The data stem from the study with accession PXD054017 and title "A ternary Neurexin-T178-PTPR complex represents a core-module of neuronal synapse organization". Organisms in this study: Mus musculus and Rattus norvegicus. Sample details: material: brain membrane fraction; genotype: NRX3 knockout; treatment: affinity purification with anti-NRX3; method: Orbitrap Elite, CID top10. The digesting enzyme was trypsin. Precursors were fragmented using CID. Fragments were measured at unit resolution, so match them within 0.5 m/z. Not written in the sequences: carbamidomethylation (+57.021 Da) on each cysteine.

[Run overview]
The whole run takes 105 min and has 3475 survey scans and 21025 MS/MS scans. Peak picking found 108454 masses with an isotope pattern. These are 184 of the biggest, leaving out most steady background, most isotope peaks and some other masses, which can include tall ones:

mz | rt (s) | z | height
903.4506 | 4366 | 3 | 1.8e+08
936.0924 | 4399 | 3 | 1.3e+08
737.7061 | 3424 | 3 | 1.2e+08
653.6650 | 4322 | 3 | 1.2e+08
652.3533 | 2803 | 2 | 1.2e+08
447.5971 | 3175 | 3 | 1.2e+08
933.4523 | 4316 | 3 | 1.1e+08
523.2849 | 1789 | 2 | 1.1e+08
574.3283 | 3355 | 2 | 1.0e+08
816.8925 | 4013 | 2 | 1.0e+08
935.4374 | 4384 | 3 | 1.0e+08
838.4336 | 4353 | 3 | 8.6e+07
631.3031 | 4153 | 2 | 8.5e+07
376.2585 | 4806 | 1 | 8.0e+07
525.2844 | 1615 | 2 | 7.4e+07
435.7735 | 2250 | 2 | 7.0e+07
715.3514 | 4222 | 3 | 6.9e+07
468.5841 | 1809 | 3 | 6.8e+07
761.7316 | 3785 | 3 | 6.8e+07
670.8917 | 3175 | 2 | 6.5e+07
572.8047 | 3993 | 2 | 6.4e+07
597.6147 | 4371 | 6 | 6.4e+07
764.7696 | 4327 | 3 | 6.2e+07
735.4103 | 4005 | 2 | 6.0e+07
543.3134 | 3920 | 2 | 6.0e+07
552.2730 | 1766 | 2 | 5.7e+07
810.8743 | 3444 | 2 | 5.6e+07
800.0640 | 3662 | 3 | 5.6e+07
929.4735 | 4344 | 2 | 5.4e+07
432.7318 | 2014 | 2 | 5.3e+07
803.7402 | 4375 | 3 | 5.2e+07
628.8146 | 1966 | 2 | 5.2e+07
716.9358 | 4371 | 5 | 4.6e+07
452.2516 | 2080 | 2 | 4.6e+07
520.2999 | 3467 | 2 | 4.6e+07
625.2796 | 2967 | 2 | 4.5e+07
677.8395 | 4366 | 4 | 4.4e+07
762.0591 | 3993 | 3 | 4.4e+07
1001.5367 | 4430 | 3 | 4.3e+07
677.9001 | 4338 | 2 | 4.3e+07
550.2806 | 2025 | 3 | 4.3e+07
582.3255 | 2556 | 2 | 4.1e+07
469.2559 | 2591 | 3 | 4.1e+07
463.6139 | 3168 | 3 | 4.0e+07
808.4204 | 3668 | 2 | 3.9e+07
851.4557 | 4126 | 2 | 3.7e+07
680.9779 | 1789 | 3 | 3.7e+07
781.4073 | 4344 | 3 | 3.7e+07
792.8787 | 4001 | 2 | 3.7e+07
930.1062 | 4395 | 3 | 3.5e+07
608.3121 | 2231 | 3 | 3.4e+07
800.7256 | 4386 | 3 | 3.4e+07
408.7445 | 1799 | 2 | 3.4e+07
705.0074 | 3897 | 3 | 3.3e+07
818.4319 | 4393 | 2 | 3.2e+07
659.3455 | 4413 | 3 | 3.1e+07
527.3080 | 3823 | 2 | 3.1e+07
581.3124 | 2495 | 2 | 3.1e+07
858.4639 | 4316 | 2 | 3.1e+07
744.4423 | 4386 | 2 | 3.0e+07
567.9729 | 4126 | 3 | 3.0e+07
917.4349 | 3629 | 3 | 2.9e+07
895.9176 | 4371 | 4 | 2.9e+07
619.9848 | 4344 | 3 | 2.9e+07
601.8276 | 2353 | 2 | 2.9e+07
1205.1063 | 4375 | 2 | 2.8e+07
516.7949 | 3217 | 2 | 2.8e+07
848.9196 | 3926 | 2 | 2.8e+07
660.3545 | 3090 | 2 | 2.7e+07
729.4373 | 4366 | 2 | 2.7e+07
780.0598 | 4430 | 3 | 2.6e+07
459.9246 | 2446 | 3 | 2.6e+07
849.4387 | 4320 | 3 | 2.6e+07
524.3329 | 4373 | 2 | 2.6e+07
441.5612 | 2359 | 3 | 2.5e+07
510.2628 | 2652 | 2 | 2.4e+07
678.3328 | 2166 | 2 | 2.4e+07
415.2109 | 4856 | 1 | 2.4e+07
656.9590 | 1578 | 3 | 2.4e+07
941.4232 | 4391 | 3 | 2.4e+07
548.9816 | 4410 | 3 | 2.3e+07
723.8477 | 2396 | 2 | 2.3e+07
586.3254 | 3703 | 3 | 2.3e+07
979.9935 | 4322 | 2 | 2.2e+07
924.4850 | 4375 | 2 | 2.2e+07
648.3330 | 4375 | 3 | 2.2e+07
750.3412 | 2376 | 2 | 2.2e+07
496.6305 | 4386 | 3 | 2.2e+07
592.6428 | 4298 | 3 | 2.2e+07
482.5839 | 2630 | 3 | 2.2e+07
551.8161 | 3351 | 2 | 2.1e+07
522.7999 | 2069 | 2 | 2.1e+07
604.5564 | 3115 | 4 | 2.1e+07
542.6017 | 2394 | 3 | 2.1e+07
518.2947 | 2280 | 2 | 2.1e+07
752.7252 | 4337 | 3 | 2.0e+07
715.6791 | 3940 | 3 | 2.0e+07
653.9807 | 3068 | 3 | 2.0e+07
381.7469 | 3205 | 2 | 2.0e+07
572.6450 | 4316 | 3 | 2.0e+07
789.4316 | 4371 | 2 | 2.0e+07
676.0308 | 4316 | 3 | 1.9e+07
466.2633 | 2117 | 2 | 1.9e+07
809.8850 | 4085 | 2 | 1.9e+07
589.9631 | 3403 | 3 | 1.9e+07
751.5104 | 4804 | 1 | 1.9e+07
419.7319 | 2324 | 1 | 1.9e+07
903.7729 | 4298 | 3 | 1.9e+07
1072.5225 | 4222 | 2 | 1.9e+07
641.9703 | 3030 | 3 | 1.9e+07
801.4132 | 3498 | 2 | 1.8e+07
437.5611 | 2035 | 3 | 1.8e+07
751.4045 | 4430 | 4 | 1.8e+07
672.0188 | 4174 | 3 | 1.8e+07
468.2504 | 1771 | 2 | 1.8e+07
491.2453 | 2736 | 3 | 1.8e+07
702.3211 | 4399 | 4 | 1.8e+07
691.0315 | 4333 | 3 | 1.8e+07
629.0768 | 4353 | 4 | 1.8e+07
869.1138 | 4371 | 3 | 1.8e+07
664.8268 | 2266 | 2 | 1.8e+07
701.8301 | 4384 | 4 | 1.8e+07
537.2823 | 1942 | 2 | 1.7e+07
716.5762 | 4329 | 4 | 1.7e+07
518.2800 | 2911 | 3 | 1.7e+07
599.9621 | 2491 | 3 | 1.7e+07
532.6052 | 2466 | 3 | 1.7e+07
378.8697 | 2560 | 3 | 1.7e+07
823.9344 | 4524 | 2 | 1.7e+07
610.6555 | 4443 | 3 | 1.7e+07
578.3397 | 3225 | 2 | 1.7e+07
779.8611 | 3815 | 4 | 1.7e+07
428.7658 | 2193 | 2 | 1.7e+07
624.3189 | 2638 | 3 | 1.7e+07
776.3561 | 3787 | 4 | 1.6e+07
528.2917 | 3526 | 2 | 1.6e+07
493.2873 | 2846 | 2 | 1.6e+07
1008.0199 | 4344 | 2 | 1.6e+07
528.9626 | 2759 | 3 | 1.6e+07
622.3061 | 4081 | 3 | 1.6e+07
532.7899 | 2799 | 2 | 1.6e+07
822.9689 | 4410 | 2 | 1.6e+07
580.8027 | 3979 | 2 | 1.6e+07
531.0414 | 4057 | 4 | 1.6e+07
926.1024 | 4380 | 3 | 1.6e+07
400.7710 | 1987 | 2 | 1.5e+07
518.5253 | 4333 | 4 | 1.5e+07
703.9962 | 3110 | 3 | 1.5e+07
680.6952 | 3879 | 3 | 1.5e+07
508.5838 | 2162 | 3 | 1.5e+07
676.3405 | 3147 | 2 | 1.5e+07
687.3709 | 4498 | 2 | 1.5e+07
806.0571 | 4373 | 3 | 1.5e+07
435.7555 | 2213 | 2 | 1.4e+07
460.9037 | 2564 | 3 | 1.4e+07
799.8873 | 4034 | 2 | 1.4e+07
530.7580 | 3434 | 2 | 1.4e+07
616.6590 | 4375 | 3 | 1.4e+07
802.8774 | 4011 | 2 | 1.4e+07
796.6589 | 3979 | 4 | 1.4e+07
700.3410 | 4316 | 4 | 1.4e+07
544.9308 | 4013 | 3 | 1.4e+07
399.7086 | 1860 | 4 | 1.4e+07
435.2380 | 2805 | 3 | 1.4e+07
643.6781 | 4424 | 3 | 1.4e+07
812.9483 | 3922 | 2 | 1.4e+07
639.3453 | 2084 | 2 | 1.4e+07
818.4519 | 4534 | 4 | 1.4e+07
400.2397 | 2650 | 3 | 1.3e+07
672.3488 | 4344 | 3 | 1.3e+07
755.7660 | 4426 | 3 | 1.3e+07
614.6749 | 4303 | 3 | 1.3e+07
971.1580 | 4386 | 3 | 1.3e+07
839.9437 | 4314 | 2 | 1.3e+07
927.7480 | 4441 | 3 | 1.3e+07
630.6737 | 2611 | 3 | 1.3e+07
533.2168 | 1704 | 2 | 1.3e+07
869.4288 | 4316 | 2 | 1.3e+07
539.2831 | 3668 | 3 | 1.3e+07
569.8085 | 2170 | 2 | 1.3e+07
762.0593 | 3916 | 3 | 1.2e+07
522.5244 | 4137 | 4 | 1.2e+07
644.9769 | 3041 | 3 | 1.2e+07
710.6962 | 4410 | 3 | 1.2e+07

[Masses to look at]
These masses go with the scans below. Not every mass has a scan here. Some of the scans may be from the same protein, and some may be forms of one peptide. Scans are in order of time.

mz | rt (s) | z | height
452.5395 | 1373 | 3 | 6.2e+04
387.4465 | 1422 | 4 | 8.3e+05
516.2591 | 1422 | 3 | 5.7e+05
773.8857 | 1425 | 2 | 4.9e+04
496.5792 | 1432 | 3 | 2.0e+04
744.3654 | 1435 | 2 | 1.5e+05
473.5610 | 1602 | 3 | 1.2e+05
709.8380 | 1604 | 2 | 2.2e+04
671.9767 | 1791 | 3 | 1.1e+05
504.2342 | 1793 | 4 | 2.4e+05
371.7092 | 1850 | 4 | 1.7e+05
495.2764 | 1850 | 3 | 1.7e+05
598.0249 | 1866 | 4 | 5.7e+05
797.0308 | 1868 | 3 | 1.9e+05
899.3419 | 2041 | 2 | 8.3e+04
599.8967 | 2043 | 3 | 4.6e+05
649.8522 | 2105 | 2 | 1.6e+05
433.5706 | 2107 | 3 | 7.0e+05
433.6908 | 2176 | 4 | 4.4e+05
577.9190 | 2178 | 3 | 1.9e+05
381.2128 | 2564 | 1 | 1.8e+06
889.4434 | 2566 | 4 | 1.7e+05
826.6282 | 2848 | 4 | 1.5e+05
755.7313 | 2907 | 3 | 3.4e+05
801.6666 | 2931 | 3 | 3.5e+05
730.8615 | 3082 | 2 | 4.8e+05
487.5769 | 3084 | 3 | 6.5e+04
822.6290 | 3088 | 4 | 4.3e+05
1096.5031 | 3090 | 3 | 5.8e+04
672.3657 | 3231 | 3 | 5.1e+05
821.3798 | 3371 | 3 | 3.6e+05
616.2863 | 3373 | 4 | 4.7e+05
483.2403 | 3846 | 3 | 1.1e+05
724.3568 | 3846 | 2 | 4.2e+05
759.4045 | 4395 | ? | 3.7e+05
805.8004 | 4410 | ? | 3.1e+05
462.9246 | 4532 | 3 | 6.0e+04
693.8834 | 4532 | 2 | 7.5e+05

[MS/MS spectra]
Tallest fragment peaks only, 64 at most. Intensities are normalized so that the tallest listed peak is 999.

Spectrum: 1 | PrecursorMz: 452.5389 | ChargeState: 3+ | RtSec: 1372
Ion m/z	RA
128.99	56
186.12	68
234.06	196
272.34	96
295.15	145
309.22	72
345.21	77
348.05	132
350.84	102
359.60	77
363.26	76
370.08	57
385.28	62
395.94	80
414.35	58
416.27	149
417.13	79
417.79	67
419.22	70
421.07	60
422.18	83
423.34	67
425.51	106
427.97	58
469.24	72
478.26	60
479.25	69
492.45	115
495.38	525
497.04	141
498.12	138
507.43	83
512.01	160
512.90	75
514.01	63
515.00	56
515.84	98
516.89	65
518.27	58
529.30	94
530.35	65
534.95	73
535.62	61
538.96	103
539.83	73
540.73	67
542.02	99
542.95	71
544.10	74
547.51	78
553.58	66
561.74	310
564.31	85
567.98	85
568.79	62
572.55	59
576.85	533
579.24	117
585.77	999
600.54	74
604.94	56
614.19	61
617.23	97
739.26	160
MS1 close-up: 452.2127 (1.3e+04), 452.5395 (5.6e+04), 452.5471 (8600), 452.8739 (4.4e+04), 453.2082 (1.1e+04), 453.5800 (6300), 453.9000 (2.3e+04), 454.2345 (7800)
Fragment assignments:
y2 +SK: 234.06
y3 +E: 363.26
y4 +D: 478.26
y5 +T: 579.24
y6 +C: 739.26
y6++: 370.08
y8++ +FH: 512.01
y9++ +F: 585.77
b2 +GK: 186.12
b5 +FFH: 617.23
b5++: 309.22
b8++ +CTD: 497.04
b9++ +E: 561.74
y9-H2O++: 576.85
Peptide candidates:
- GKFFHCTDESK (99%)

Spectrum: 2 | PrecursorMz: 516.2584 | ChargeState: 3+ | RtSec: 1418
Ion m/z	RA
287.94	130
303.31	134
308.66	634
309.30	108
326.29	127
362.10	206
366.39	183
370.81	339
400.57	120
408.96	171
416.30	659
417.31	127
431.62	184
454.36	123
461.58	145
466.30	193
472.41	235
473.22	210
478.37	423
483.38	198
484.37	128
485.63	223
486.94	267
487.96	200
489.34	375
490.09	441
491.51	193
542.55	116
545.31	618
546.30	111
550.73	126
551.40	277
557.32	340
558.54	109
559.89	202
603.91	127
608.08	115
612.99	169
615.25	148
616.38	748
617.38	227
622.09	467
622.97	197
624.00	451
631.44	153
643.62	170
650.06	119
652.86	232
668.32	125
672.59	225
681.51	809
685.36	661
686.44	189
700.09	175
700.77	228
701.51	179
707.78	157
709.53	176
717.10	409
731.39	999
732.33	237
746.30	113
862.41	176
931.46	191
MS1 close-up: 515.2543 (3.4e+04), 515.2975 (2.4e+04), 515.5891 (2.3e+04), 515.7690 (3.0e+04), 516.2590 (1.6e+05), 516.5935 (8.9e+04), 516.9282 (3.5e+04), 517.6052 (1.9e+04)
Fragment assignments:
y2 +RK: 303.31
y3 +L: 416.30
y4 +E: 545.31
y5 +A: 616.38
y5++: 308.66
y6 +D: 731.39
y6++: 366.39
y7 +M: 862.41
y9++ +QQ: 559.89
y10++ +K: 624.00
y11++ +D: 681.51
y12++ +A: 717.10
y12+++: 478.37
b6: 557.32
b7 +Q: 685.36
b8++ +M: 408.96
b9 +D: 931.46
b9++: 466.30
b13++: 700.77
y3 iso1: 417.31
y4 iso1: 546.30
y5 iso1: 617.38
b7 iso1: 686.44
y6 iso1: 732.33
Peptide candidates:
- GGADKQQMDAELRK (99%)

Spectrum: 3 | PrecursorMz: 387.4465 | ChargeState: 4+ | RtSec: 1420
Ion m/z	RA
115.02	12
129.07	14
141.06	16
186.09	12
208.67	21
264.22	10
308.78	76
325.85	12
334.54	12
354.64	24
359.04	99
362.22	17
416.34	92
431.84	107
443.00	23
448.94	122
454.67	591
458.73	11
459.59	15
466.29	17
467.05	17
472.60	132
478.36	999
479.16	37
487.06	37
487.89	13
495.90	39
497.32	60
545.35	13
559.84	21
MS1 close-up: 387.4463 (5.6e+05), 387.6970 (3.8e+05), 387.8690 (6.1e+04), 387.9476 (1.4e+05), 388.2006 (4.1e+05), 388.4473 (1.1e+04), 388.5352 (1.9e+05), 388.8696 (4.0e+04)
Same neutral mass as scan 2, at another charge and at about the same time. Shared peaks include that scan's y3, y5++, y9++ and y12+++.
Fragment assignments:
y3 +LRK: 416.34
y3++: 208.67
y5++ +AE: 308.78
y7++ +MD: 431.84
y8++ +Q: 495.90
y9++ +Q: 559.84
y11+++ +DK: 454.67
y12+++ +A: 478.36
y13+++ +G: 497.32
y11-H2O+++ or y11-NH3+++: 448.94
y12-H2O+++ or y12-NH3+++: 472.60
Peptide candidates:
- GGADKQQMDAELRK (99%)

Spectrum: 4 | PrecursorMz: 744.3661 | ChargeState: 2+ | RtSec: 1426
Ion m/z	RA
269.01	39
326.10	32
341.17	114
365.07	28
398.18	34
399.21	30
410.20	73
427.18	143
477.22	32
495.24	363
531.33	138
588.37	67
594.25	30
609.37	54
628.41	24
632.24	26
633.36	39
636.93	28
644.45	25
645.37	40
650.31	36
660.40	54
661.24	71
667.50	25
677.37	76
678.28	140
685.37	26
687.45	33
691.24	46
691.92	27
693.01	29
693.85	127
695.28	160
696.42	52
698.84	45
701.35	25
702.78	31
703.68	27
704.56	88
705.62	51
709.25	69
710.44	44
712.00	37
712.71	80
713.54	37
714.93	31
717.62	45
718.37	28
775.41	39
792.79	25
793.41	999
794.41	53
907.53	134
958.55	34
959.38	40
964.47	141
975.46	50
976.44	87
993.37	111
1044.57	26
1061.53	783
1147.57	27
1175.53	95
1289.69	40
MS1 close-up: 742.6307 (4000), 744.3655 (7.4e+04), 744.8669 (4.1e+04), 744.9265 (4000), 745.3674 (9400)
Fragment assignments:
y3 +PPK: 341.17
y4 +G: 398.18
y5 +P: 495.24
y6 +N: 609.37
y8 +PS: 793.41
y9 +N: 907.53
y10 +G: 964.47
y11 +P: 1061.53
y11++: 531.33
y12 +N: 1175.53
y12++: 588.37
y13 +N: 1289.69
y13++: 645.37
y14++ +P: 693.85
b4: 427.18
b7 +PGN: 695.28
b10 +PSN: 993.37
b12 +PG: 1147.57
y5-H2O: 477.22
y11-NH3: 1044.57
b4-NH3: 410.20
b7-H2O: 677.37
b7-NH3: 678.28
b10-H2O: 975.46
b10-NH3: 976.44
y8 iso1: 794.41
Peptide candidates:
- TPNNPGNPSNPGPPK (99%)

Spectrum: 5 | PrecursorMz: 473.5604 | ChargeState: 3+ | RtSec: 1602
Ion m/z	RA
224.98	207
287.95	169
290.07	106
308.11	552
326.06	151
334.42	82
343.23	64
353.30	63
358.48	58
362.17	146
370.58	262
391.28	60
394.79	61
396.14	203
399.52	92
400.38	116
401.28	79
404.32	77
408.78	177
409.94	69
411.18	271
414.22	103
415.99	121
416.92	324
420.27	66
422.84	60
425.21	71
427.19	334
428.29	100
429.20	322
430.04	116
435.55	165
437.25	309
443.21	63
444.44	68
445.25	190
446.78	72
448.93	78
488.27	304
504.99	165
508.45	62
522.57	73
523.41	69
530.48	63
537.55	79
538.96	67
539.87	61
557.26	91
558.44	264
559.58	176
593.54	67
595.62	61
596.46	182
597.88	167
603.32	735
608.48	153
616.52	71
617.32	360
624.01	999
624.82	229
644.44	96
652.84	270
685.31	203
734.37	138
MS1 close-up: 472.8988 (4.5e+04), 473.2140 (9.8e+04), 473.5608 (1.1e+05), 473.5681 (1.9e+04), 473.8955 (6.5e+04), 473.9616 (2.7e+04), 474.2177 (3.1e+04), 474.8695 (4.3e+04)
Relative to scan 2, this peptide measures about 128.09 Da lighter. Shared peaks include scan 2's b6, b7 and b8++. Moved by the same mass, divided by the ion's charge: scan 2's y5 to 488.27 (y4 here), y6 to 603.32 (y5 here), y7 to 734.37 (y6 here), y11++ to 617.32 (y10++ here), y12++ to 652.84 (y11++ here).
Fragment assignments:
y4: 488.27
y5 +D: 603.32
y6 +M: 734.37
y10++: 617.32
y11++ +A: 652.84
b5: 429.20
b6 +Q: 557.26
b7 +Q: 685.31
b7++: 343.23
b8++ +M: 408.78
b5-H2O: 411.18
b5 iso1: 430.04
Peptide candidates:
- GGADKQQMDAELR (99%)

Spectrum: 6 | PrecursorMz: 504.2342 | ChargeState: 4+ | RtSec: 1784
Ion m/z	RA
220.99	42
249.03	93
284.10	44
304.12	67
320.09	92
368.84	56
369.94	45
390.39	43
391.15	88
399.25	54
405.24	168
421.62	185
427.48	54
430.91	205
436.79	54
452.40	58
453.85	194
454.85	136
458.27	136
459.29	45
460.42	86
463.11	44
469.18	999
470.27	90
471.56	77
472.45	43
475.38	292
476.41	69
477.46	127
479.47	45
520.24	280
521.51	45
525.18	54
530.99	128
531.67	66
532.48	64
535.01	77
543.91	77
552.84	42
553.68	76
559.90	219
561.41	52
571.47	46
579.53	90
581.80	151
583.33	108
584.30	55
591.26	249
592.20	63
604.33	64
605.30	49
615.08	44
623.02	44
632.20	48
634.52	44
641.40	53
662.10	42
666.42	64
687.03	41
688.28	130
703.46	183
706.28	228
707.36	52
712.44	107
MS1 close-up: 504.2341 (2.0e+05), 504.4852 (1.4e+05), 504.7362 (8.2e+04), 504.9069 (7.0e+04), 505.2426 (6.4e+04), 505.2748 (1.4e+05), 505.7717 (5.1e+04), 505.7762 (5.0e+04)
Fragment assignments:
y2 +ER: 304.12
y3 +T: 405.24
y4 +D: 520.24
y5 +A: 591.26
y6 +D: 706.28
y9++ +APW: 530.99
y14+++: 559.90
b12++: 712.44
b2-H2O: 249.03
b3-H2O: 320.09
b12-H2O++: 703.46
b6 or y6-H2O: 688.28
y5 iso1: 592.20
y6 iso1: 707.36
Peptide candidates:
- EHAPPREHAPWDADTER (99%)

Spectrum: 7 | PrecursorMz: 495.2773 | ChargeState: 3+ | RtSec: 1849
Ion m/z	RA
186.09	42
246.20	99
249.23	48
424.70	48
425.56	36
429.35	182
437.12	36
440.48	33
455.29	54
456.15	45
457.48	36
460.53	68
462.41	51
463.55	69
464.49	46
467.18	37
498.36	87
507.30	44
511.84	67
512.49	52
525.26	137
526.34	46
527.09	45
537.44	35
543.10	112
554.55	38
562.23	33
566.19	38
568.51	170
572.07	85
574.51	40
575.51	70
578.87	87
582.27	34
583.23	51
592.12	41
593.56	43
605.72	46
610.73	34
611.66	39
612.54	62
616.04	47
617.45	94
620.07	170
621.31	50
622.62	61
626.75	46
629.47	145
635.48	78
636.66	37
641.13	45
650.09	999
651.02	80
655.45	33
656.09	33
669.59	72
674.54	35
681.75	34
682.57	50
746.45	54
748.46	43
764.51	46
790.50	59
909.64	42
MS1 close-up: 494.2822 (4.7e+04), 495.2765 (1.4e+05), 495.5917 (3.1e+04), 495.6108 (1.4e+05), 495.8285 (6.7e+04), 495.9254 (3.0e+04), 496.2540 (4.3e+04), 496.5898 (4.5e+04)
Fragment assignments:
y2 +VK: 246.20
y5 +KNE: 617.45
y6 +E: 746.45
y7 +Y: 909.64
y8++ +L: 511.84
y9++ +L: 568.51
y10++ +Y: 650.09
b2 +GK: 186.09
b4 +YL: 462.41
b5 +L: 575.51
b8++ +YEK: 498.36
b10++ +NE: 620.07
Peptide candidates:
- GKYLLYEKNEVK (99%)

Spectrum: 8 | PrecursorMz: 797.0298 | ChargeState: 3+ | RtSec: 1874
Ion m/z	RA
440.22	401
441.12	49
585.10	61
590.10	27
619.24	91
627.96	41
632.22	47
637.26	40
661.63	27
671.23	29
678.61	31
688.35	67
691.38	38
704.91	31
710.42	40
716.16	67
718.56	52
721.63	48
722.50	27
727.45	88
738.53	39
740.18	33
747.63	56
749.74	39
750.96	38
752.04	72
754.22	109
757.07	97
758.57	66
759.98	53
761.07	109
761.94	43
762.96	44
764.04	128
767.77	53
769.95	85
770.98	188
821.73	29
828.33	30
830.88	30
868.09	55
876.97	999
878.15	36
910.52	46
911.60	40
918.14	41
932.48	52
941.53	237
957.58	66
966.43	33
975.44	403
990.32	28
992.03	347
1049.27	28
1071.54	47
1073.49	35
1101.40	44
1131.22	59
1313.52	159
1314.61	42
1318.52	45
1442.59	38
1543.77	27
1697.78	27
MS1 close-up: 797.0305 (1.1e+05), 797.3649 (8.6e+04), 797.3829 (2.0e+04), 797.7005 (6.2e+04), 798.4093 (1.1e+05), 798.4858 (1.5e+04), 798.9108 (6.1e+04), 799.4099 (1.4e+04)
Fragment assignments:
y4: 440.22
y11: 1071.54
y14++ +PRE: 727.45
y15++ +S: 770.98
y16++ +D: 828.33
y17++ +P: 876.97
y18++ +E: 941.53
y19++ +T: 992.03
y20++ +Y: 1073.49
y21++ +D: 1131.22
b6: 637.26
b12: 1318.52
b14++ +PP: 757.07
b17 +GGA: 1697.78
b19++ +HD: 975.44
b6-H2O: 619.24
y4 iso1: 441.12
Peptide candidates:
- GADYTEPDSPREPPGGAHDPAPR (99%)

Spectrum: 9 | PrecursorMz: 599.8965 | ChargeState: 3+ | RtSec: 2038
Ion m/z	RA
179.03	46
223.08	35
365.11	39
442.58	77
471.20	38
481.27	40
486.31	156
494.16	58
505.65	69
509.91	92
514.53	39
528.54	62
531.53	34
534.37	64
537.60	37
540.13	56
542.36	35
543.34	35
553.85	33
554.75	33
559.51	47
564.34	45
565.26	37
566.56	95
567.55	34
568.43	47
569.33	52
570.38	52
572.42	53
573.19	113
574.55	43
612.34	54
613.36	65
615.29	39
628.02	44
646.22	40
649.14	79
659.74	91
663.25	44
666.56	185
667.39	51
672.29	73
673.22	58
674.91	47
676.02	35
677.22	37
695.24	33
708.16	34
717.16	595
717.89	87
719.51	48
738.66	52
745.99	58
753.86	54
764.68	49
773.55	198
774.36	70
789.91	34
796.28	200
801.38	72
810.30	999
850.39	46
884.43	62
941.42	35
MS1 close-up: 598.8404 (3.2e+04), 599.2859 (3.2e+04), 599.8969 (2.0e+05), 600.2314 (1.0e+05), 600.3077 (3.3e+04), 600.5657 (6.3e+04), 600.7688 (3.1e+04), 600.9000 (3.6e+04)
Fragment assignments:
y1 +C: 179.03
y2 +W: 365.11
b12++: 659.74
b13++ +D: 717.16
b14++ +W: 810.30
Peptide candidates:
- RGAHDAYSESEDDWC (90%)

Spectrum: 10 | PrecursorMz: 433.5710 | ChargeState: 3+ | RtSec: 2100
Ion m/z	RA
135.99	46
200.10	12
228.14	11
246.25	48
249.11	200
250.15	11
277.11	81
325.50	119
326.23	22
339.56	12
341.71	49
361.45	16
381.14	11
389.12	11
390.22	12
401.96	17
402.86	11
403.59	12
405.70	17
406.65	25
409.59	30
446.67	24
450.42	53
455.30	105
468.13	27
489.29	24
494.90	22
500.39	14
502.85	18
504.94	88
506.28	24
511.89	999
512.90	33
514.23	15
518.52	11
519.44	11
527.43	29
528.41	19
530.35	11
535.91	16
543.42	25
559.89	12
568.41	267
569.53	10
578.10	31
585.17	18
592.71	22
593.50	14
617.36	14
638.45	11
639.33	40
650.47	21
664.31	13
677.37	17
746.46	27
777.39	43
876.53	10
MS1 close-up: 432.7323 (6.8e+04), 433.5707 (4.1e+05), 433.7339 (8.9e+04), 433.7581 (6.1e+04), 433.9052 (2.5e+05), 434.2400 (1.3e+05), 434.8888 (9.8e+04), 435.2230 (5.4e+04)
Against scan 7, this peptide measures about 185.12 Da lighter. Shared peaks include that scan's y2, y6 and y8++. Shifted by that mass, divided by the ion's charge: that scan's b4 to 277.11 (b2 here), b10++ to 527.43 (b8++ here).
Fragment assignments:
y2 +VK: 246.25
y4 +NE: 489.29
y6 +EK: 746.46
y7++ +Y: 455.30
y8++ +L: 511.89
b2 +YL: 277.11
b8++: 527.43
a2: 249.11
Peptide candidates:
- YLLYEKNEVK (99%)

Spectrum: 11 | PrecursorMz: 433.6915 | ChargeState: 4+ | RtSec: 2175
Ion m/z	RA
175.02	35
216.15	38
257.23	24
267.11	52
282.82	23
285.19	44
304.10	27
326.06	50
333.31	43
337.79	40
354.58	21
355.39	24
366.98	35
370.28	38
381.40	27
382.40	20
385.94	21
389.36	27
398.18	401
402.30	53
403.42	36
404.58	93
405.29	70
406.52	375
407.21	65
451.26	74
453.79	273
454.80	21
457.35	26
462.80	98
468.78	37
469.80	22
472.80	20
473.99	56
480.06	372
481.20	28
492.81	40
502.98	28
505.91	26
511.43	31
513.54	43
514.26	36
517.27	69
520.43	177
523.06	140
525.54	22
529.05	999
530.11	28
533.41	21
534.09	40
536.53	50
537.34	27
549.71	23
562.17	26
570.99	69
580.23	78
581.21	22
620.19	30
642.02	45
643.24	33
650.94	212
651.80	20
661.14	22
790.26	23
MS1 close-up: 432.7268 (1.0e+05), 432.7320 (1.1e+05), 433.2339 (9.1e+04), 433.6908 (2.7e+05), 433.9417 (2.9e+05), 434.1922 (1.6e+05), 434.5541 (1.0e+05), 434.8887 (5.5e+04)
Fragment assignments:
y2 +ER: 304.10
y3 +F: 451.26
y4 +E: 580.23
y6++ +SK: 398.18
y7++ +E: 462.80
y8++ +D: 520.43
y10++ +CT: 650.94
y11+++ +H: 480.06
y12+++ +F: 529.05
b6++: 404.58
y7-H2O++: 453.79
y12-H2O+++: 523.06
a2: 267.11
y4 iso1: 581.21
Peptide candidates:
- FFHCTDESKEFER (99%)

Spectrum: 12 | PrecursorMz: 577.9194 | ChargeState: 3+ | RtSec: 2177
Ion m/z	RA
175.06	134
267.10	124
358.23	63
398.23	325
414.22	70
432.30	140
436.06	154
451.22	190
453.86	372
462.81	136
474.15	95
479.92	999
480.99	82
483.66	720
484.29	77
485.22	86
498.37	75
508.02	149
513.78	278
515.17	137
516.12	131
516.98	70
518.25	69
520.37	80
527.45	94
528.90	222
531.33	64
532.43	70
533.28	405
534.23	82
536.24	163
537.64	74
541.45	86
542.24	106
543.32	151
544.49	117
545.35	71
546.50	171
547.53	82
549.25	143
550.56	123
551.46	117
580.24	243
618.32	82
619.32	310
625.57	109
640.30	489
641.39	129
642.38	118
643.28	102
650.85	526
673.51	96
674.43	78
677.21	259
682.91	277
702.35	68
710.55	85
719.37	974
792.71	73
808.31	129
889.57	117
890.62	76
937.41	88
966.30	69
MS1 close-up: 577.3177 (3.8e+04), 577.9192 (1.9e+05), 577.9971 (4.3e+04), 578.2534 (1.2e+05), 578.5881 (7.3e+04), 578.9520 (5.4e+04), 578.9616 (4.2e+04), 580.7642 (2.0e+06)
The same neutral mass as scan 11, in a different charge state and at about the same time. Shared peaks include that scan's y3, y4, y6++, y7++, y8++, y10++ and y11+++.
Fragment assignments:
y1 +R: 175.06
y3 +FE: 451.22
y4 +E: 580.24
y6++ +SK: 398.23
y7++ +E: 462.81
y8++ +D: 520.37
y10++ +CT: 650.85
y11++ +H: 719.37
y11+++: 479.92
y12++ +F: 792.71
b3 +FFH: 432.30
b6 +CTD: 808.31
b7 +E: 937.41
y7-H2O++: 453.86
b3-H2O: 414.22
a2: 267.10
Peptide candidates:
- FFHCTDESKEFER (99%)

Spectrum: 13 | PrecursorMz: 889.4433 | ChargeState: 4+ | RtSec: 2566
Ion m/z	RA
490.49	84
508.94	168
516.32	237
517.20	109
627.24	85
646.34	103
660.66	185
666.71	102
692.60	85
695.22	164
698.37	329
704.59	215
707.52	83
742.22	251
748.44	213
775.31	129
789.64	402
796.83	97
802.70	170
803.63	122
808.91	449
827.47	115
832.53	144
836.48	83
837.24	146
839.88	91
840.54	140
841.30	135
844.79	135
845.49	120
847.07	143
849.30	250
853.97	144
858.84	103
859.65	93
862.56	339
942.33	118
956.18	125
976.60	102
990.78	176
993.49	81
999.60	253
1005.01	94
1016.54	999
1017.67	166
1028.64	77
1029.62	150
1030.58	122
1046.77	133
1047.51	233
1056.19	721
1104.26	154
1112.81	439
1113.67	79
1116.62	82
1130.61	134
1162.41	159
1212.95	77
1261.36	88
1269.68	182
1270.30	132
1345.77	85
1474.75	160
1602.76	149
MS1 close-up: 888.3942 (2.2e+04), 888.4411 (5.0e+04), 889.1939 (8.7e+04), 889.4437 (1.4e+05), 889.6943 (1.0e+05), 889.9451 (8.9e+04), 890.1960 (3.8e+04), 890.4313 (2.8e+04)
Fragment assignments:
y5: 516.32
y8 +STQ: 832.53
y10 +PS: 1016.54
y10++: 508.94
y11 +N: 1130.61
b7: 695.22
b10 +PSN: 993.49
b19++: 956.18
b21++ +SL: 1056.19
b22++ +I: 1112.81
b23++ +V: 1162.41
b24++ +T: 1212.95
b25++ +N: 1269.68
y6-NH3: 627.24
b8-NH3: 775.31
b20++ or y10-NH3: 999.60
y5 iso1: 517.20
y10 iso1: 1017.67
Peptide candidates:
- TPNNPGNPSNPGPPKTPENSLIVTNPSSTQPNSAK with an M+1 precursor (85%)

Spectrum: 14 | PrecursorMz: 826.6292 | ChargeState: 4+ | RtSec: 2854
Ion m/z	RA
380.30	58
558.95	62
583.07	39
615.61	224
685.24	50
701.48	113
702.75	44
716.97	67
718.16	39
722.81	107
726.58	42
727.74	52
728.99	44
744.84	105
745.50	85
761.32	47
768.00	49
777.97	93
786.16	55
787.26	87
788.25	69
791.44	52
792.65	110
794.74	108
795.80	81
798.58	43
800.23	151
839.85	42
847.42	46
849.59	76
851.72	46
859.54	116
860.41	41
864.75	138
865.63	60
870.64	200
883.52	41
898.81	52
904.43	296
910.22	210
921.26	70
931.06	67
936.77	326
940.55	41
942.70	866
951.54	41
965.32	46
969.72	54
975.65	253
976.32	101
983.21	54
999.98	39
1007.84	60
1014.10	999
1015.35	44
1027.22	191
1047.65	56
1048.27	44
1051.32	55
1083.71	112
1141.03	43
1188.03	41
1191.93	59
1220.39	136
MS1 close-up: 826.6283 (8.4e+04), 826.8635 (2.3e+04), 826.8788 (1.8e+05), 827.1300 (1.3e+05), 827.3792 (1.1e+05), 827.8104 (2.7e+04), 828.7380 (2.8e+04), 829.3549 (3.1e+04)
Fragment assignments:
y10++: 615.61
y12++ +GD: 701.48
y13++ +S: 744.84
y15++ +TQ: 859.54
y16++ +T: 910.22
y18++ +SM[Oxidation]: 1027.22
y19++ +L: 1083.71
y19+++: 722.81
y20++ +D: 1141.03
y21+++ +T: 794.74
y22++ +G: 1220.39
y24+++ +GL: 870.64
y26+++ +DT: 942.70
y27+++ +V: 975.65
y28+++ +D: 1014.10
b3 +YTD: 380.30
y6-NH3: 787.26
b8-H2O: 847.42
b9-H2O or y25+++: 904.43
Peptide candidates:
- YTDVDTGLGTDLSM[Oxidation]TTQSGDLPSKDRDQDR (99%)

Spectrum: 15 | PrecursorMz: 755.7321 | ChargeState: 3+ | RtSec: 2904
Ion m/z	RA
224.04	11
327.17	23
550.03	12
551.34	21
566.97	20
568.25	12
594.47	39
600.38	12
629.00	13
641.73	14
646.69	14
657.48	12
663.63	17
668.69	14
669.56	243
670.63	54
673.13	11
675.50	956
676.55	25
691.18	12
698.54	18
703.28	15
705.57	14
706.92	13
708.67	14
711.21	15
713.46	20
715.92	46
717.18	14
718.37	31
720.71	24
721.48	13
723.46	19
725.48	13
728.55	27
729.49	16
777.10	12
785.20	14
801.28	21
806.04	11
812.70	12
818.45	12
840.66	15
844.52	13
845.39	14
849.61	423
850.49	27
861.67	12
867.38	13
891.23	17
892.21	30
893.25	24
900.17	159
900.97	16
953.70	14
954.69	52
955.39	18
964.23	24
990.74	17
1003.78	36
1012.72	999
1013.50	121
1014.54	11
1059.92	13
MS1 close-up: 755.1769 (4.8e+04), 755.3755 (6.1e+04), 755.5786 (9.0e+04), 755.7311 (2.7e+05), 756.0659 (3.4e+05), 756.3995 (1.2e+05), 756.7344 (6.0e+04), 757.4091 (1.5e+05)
Fragment assignments:
y14++: 801.28
y15++ +P: 849.61
y15+++: 566.97
y16++ +T: 900.17
y17++ +Q: 964.23
y18++ +P: 1012.72
y18+++: 675.50
y18-H2O+++: 669.56
b5-NH3: 551.34
Peptide candidates:
- QLPQTPCTPRPLVSYSPAPR (90%)

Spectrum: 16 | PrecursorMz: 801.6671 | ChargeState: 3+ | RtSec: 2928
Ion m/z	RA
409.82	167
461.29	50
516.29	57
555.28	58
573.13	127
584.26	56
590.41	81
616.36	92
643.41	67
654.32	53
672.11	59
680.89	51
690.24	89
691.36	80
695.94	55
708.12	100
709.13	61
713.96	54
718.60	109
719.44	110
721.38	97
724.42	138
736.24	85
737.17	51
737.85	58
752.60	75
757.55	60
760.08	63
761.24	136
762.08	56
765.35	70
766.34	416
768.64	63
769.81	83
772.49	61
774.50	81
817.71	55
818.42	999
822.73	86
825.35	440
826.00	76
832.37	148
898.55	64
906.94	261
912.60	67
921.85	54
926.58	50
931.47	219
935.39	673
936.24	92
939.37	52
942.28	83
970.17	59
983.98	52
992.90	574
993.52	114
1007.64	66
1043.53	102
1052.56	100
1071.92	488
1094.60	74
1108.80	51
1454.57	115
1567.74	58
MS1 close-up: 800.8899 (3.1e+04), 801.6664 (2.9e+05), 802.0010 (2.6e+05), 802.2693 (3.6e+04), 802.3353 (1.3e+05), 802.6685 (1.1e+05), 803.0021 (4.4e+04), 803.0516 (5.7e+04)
Fragment assignments:
y4: 461.29
y5 +E: 590.41
y6 +M: 721.38
y7 +P: 818.42
y7++: 409.82
y8 +L: 931.47
y9 +Y: 1094.60
y10++ +H: 616.36
y11++ +E: 680.89
y12++ +S: 724.42
y14++ +SD: 825.35
y15++ +Y: 906.94
y16++ +G: 935.39
y17++ +D: 992.90
y19++ +GT: 1071.92
y16-H2O++: 926.58
y17-H2O++: 983.98
b5-H2O: 516.29
b7-H2O: 736.24
b13-H2O: 1454.57
b6-H2O or y5-NH3: 573.13
y18++ or b10: 1043.53
b7-H2O iso1: 737.17
Peptide candidates:
- EMGTDGYSDSEHYLPMEGQTR (99%)

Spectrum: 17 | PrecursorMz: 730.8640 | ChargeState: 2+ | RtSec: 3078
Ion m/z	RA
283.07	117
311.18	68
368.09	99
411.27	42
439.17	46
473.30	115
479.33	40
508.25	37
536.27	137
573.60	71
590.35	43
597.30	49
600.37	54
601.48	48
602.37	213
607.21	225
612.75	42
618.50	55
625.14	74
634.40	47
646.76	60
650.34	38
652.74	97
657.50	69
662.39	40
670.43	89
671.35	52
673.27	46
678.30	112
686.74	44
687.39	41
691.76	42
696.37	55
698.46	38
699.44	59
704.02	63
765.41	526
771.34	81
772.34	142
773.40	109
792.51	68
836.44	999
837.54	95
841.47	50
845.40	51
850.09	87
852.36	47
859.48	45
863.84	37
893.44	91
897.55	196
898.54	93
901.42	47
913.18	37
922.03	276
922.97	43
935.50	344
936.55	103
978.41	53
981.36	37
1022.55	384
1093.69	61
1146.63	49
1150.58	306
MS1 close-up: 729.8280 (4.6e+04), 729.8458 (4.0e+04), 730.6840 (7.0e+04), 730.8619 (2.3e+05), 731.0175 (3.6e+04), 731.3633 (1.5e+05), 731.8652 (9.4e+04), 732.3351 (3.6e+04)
Fragment assignments:
y4: 473.30
y5 +E: 602.37
y6 +Y: 765.41
y7 +A: 836.44
y8 +V: 935.50
y9 +S: 1022.55
y10 +A: 1093.69
y11 +G: 1150.58
y12++ +Y: 657.50
b2 +FY: 311.18
b3 +G: 368.09
b4 +A: 439.17
b7 +SVA: 696.37
b8 +Y: 859.48
b5-H2O: 508.25
b6-H2O: 607.21
b7-H2O: 678.30
b8-H2O: 841.47
a2: 283.07
a4: 411.27
a6: 597.30
y7 iso1: 837.54
y8 iso1: 936.55
Peptide candidates:
- FYGASVAYENALR (99%)

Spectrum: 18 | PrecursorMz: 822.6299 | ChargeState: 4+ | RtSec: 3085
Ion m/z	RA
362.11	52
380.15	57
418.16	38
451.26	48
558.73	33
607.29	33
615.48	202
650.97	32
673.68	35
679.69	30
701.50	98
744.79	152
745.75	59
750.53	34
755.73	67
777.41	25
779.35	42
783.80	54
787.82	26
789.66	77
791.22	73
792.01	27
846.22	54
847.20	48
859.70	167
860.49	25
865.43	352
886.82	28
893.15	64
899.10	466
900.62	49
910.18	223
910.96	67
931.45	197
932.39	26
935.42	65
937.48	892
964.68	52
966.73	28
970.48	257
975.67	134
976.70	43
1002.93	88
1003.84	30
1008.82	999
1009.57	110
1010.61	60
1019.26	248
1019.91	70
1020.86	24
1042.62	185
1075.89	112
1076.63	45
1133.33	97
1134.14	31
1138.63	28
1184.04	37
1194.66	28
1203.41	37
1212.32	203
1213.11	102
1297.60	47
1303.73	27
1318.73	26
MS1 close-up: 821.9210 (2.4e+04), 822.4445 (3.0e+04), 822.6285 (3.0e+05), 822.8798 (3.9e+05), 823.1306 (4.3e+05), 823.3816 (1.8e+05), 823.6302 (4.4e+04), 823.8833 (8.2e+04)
Relative to scan 14, the neutral mass is about 16.00 Da lighter. The peaks in common include scan 14's b3, y10++, y12++, y13++, y15++ and y16++. Shifted by that mass, divided by the ion's charge: scan 14's y18++ to 1019.26, y19++ to 1075.89, y20++ to 1133.33, y22++ to 1212.32, y26+++ to 937.48.
Fragment assignments:
y3 +QDR: 418.16
y10++: 615.48
y12++ +GD: 701.50
y13++ +S: 744.79
y15++ +TQ: 859.70
y16++ +T: 910.18
y17++ +M: 975.67
y18++ +S: 1019.26
y19++ +L: 1075.89
y20++ +D: 1133.33
y22++ +GT: 1212.32
y25+++ +TGL: 899.10
y26+++ +D: 937.48
y27+++ +V: 970.48
y28+++ +D: 1008.82
y29+++ +T: 1042.62
b3 +YTD: 380.15
b8: 865.43
b11 +GTD: 1138.63
b17++: 900.62
b3-H2O: 362.11
Peptide candidates:
- YTDVDTGLGTDLSMTTQSGDLPSKDRDQDR (99%)

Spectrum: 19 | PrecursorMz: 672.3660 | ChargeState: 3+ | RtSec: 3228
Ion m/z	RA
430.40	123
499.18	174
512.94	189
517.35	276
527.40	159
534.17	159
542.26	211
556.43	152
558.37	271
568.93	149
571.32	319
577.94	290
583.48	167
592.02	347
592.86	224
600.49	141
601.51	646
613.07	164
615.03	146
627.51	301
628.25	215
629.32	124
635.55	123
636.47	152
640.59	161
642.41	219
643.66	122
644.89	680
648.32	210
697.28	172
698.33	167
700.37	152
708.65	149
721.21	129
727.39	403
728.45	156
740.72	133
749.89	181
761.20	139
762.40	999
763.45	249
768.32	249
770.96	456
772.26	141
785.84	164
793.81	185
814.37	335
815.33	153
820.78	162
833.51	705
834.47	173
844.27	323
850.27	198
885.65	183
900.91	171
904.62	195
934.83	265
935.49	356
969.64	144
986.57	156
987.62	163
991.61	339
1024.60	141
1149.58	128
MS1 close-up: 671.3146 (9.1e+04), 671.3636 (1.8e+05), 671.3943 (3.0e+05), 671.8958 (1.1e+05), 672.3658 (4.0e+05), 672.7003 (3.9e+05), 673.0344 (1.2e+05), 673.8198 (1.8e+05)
Fragment assignments:
y4: 430.40
y5 +S: 517.35
y6 +M: 648.32
y7 +N: 762.40
y8 +A: 833.51
y9 +A: 904.62
y10 +S: 991.61
y12++ +PL: 601.51
y13++ +S: 644.89
y17++: 844.27
b5: 499.18
b6 +E: 628.25
b7 +V: 727.39
b8 +S: 814.37
b10 +PL: 1024.60
b10++: 512.94
b11++ +S: 556.43
b12++ +A: 592.02
b13++ +A: 627.51
b18++: 885.65
b19++ +V: 935.49
b15++ or y15-H2O++: 749.89
b7 iso1: 728.45
y7 iso1: 763.45
b8 iso1: 815.33
y8 iso1: 834.47
Peptide candidates:
- AKEVAEVSPLSAANMSIAVK (99%)

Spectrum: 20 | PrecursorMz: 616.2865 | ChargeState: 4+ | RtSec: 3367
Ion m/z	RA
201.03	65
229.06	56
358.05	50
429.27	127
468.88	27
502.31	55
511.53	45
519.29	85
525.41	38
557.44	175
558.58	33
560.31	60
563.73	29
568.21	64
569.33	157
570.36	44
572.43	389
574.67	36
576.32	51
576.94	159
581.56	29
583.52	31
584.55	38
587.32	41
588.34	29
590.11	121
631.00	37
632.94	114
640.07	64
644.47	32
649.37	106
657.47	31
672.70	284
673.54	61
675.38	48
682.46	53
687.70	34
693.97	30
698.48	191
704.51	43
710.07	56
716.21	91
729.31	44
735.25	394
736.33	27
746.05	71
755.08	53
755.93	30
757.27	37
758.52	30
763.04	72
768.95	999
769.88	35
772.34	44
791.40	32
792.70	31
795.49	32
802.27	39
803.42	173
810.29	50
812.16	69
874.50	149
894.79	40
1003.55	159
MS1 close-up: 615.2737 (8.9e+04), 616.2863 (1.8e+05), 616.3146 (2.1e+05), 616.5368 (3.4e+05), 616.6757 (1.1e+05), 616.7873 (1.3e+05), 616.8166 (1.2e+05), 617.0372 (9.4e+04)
Fragment assignments:
y4: 519.29
y7 +SGK: 791.40
y11++: 632.94
y12++ +M: 698.48
y13++ +I: 755.08
y16+++ +WHN: 649.37
y18+++ +EA: 716.21
y19+++ +G: 735.25
y20+++ +T: 768.95
Peptide candidates:
- SATGEAWHNIMLSCLSGKPCDK (99%)

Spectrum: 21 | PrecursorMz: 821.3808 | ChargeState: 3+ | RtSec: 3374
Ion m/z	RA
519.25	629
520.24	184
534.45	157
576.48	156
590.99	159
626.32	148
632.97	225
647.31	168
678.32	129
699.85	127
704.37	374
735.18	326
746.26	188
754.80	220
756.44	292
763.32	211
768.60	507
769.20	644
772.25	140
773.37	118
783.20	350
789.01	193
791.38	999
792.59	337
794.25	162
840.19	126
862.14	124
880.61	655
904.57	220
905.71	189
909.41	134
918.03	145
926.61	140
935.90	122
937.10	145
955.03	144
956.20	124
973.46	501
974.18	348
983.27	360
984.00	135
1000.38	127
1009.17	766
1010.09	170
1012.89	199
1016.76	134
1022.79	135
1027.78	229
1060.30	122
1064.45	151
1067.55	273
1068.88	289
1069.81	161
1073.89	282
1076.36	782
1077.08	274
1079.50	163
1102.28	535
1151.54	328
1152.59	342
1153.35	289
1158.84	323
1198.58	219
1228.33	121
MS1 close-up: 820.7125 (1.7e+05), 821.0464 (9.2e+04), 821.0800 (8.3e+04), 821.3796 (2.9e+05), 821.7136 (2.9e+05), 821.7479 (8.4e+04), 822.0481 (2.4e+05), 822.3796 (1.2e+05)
The same neutral mass as scan 20, in a different charge state and at about the same time. Shared peaks include that scan's y4, y7, y11++, y13++ and y19+++.
Fragment assignments:
y4: 519.25
y5 +K: 647.31
y6 +G: 704.37
y7 +S: 791.38
y8 +L: 904.57
y9 +C: 1064.45
y10 +S: 1151.54
y10++: 576.48
y11++ +L: 632.97
y13++ +IM: 754.80
y15++ +HN: 880.61
y16++ +W: 973.46
y17++ +A: 1009.17
y19++ +GE: 1102.28
y19+++: 735.18
y20++ +T: 1152.59
b10: 1067.55
b10++: 534.45
b11 +M: 1198.58
b13++ +LS: 699.85
b21++: 1158.84
y4 iso1: 520.24
Peptide candidates:
- SATGEAWHNIMLSCLSGKPCDK (99%)

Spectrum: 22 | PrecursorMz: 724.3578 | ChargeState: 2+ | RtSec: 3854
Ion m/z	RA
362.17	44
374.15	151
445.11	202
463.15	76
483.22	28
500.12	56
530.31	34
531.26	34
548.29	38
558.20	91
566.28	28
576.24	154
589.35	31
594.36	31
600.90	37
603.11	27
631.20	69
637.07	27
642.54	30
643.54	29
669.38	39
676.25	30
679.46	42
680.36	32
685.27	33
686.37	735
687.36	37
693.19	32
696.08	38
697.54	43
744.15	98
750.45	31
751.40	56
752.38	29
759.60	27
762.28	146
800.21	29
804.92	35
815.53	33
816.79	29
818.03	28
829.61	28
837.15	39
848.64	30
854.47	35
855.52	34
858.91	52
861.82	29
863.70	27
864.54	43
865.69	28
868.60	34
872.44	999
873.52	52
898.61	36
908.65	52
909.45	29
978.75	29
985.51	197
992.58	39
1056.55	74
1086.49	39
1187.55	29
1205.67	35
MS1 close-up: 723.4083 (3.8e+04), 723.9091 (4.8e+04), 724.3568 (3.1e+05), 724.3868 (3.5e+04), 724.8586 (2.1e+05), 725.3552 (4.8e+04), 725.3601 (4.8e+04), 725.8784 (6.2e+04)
Fragment assignments:
y3 +SQK: 362.17
y5 +NL: 589.35
y6 +P: 686.37
y7 +W: 872.44
y8 +I: 985.51
y9 +A: 1056.55
y10 +M: 1187.55
b4: 463.15
b5 +I: 576.24
b6 +W: 762.28
b9 +PNL: 1086.49
y6-NH3: 669.38
y7-H2O: 854.47
b3-H2O: 374.15
b4-H2O: 445.11
b5-H2O: 558.20
b6-H2O: 744.15
a5: 548.29
y6 iso1: 687.36
y7 iso1: 873.52
Peptide candidates:
- EMMAIWPNLSQK (99%)

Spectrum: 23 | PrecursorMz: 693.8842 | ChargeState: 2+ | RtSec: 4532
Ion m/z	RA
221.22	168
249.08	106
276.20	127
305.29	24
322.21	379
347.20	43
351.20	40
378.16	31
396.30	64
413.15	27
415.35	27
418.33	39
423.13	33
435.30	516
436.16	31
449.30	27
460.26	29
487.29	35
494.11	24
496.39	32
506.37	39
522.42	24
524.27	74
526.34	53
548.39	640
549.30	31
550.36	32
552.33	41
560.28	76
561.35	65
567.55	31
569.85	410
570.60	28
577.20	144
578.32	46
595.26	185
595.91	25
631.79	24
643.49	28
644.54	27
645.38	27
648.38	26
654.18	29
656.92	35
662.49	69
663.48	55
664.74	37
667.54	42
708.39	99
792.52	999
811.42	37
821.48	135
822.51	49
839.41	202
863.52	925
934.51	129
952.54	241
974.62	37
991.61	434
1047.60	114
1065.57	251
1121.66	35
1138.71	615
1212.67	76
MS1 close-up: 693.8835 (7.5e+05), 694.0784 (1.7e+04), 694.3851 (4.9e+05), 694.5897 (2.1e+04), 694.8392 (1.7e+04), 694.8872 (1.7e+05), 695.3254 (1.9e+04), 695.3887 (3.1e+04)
Fragment assignments:
y2 +FR: 322.21
y3 +L: 435.30
y4 +L: 548.39
y6 +LM: 792.52
y7 +A: 863.52
y8 +Q: 991.61
y9 +F: 1138.71
y9++: 569.85
y10++ +F: 643.49
b2 +TF: 249.08
b3 +F: 396.30
b4 +Q: 524.27
b5 +A: 595.26
b6 +L: 708.39
b7 +M: 839.41
b8 +L: 952.54
b9 +L: 1065.57
b10 +F: 1212.67
y3-NH3: 418.33
y5-NH3: 662.49
y8-NH3: 974.62
y9-NH3: 1121.66
b3-H2O: 378.16
b4-H2O: 506.37
b5-H2O: 577.20
b7-H2O: 821.48
b8-H2O: 934.51
b9-H2O: 1047.60
a2: 221.22
a7: 811.42
y3 iso1: 436.16
y4 iso1: 549.30
Peptide candidates:
- TFFQALMLLFR (99%)

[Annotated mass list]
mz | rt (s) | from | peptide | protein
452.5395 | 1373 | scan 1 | GKFFHCTDESK | Cacna1a
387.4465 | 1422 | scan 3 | GGADKQQMDAELRK | Cacna1a
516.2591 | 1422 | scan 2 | GGADKQQMDAELRK | Cacna1a
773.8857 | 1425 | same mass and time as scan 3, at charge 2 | GGADKQQMDAELRK | Cacna1a
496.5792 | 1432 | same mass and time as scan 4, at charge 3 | TPNNPGNPSNPGPPK | Cacna1a
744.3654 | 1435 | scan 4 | TPNNPGNPSNPGPPK | Cacna1a
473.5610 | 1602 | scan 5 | GGADKQQMDAELR | Cacna1a
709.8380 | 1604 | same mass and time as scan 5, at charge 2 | GGADKQQMDAELR | Cacna1a
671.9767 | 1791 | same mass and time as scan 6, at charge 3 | EHAPPREHAPWDADTER | Cacna1a
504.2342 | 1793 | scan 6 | EHAPPREHAPWDADTER | Cacna1a
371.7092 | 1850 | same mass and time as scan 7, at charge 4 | GKYLLYEKNEVK | Cacna1a
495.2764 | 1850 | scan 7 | GKYLLYEKNEVK | Cacna1a
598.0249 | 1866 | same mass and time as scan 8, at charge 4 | GADYTEPDSPREPPGGAHDPAPR | Cacna1a
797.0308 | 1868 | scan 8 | GADYTEPDSPREPPGGAHDPAPR | Cacna1a
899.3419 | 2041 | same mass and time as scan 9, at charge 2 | RGAHDAYSESEDDWC | Cacna1a
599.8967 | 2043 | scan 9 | RGAHDAYSESEDDWC | Cacna1a
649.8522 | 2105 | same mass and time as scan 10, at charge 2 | YLLYEKNEVK | Cacna1a
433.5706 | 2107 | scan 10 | YLLYEKNEVK | Cacna1a
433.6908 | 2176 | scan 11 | FFHCTDESKEFER | Cacna1a
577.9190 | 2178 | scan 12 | FFHCTDESKEFER | Cacna1a
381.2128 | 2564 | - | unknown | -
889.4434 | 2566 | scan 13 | TPNNPGNPSNPGPPKTPENSLIVTNPSSTQPNSAK with an M+1 precursor | Cacna1a
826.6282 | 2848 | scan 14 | YTDVDTGLGTDLSM[Oxidation]TTQSGDLPSKDRDQDR | Cacna1a
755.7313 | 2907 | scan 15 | QLPQTPCTPRPLVSYSPAPR | Cacna1a
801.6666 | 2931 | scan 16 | EMGTDGYSDSEHYLPMEGQTR | Cacna1a
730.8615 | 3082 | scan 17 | FYGASVAYENALR | Cacna1a
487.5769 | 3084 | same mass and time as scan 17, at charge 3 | FYGASVAYENALR | Cacna1a
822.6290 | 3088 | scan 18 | YTDVDTGLGTDLSMTTQSGDLPSKDRDQDR | Cacna1a
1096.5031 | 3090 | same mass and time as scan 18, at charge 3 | YTDVDTGLGTDLSMTTQSGDLPSKDRDQDR | Cacna1a
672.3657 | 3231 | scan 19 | AKEVAEVSPLSAANMSIAVK | Cacna1a
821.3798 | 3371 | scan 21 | SATGEAWHNIMLSCLSGKPCDK | Cacna1a
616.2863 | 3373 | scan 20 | SATGEAWHNIMLSCLSGKPCDK | Cacna1a
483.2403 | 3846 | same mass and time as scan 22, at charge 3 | EMMAIWPNLSQK | Cacna1a
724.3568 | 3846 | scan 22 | EMMAIWPNLSQK | Cacna1a
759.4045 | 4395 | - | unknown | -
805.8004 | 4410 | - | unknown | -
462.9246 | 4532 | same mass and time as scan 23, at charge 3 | TFFQALMLLFR | Cacna1a
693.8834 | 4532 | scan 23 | TFFQALMLLFR | Cacna1a

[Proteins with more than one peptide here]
- Scans 1, 2, 3, 4, 5, 6, 7, 8, 9, 10, 11, 12, 13, 14, 15, 16, 17, 18, 19, 20, 21, 22 and 23: 19 peptides of Voltage-dependent P/Q-type calcium channel subunit alpha-1A (Cacna1a, P97445, Mus musculus). These scans cover residues 745-764, 888-904, 1077-1111, 1352-1366, 1370-1381, 1538-1550, 1692-1724, 1863-1888, 2021-2041, 2122-2151, 2237-2256, 2295-2317 and 2354-2368 of its 2368 residues.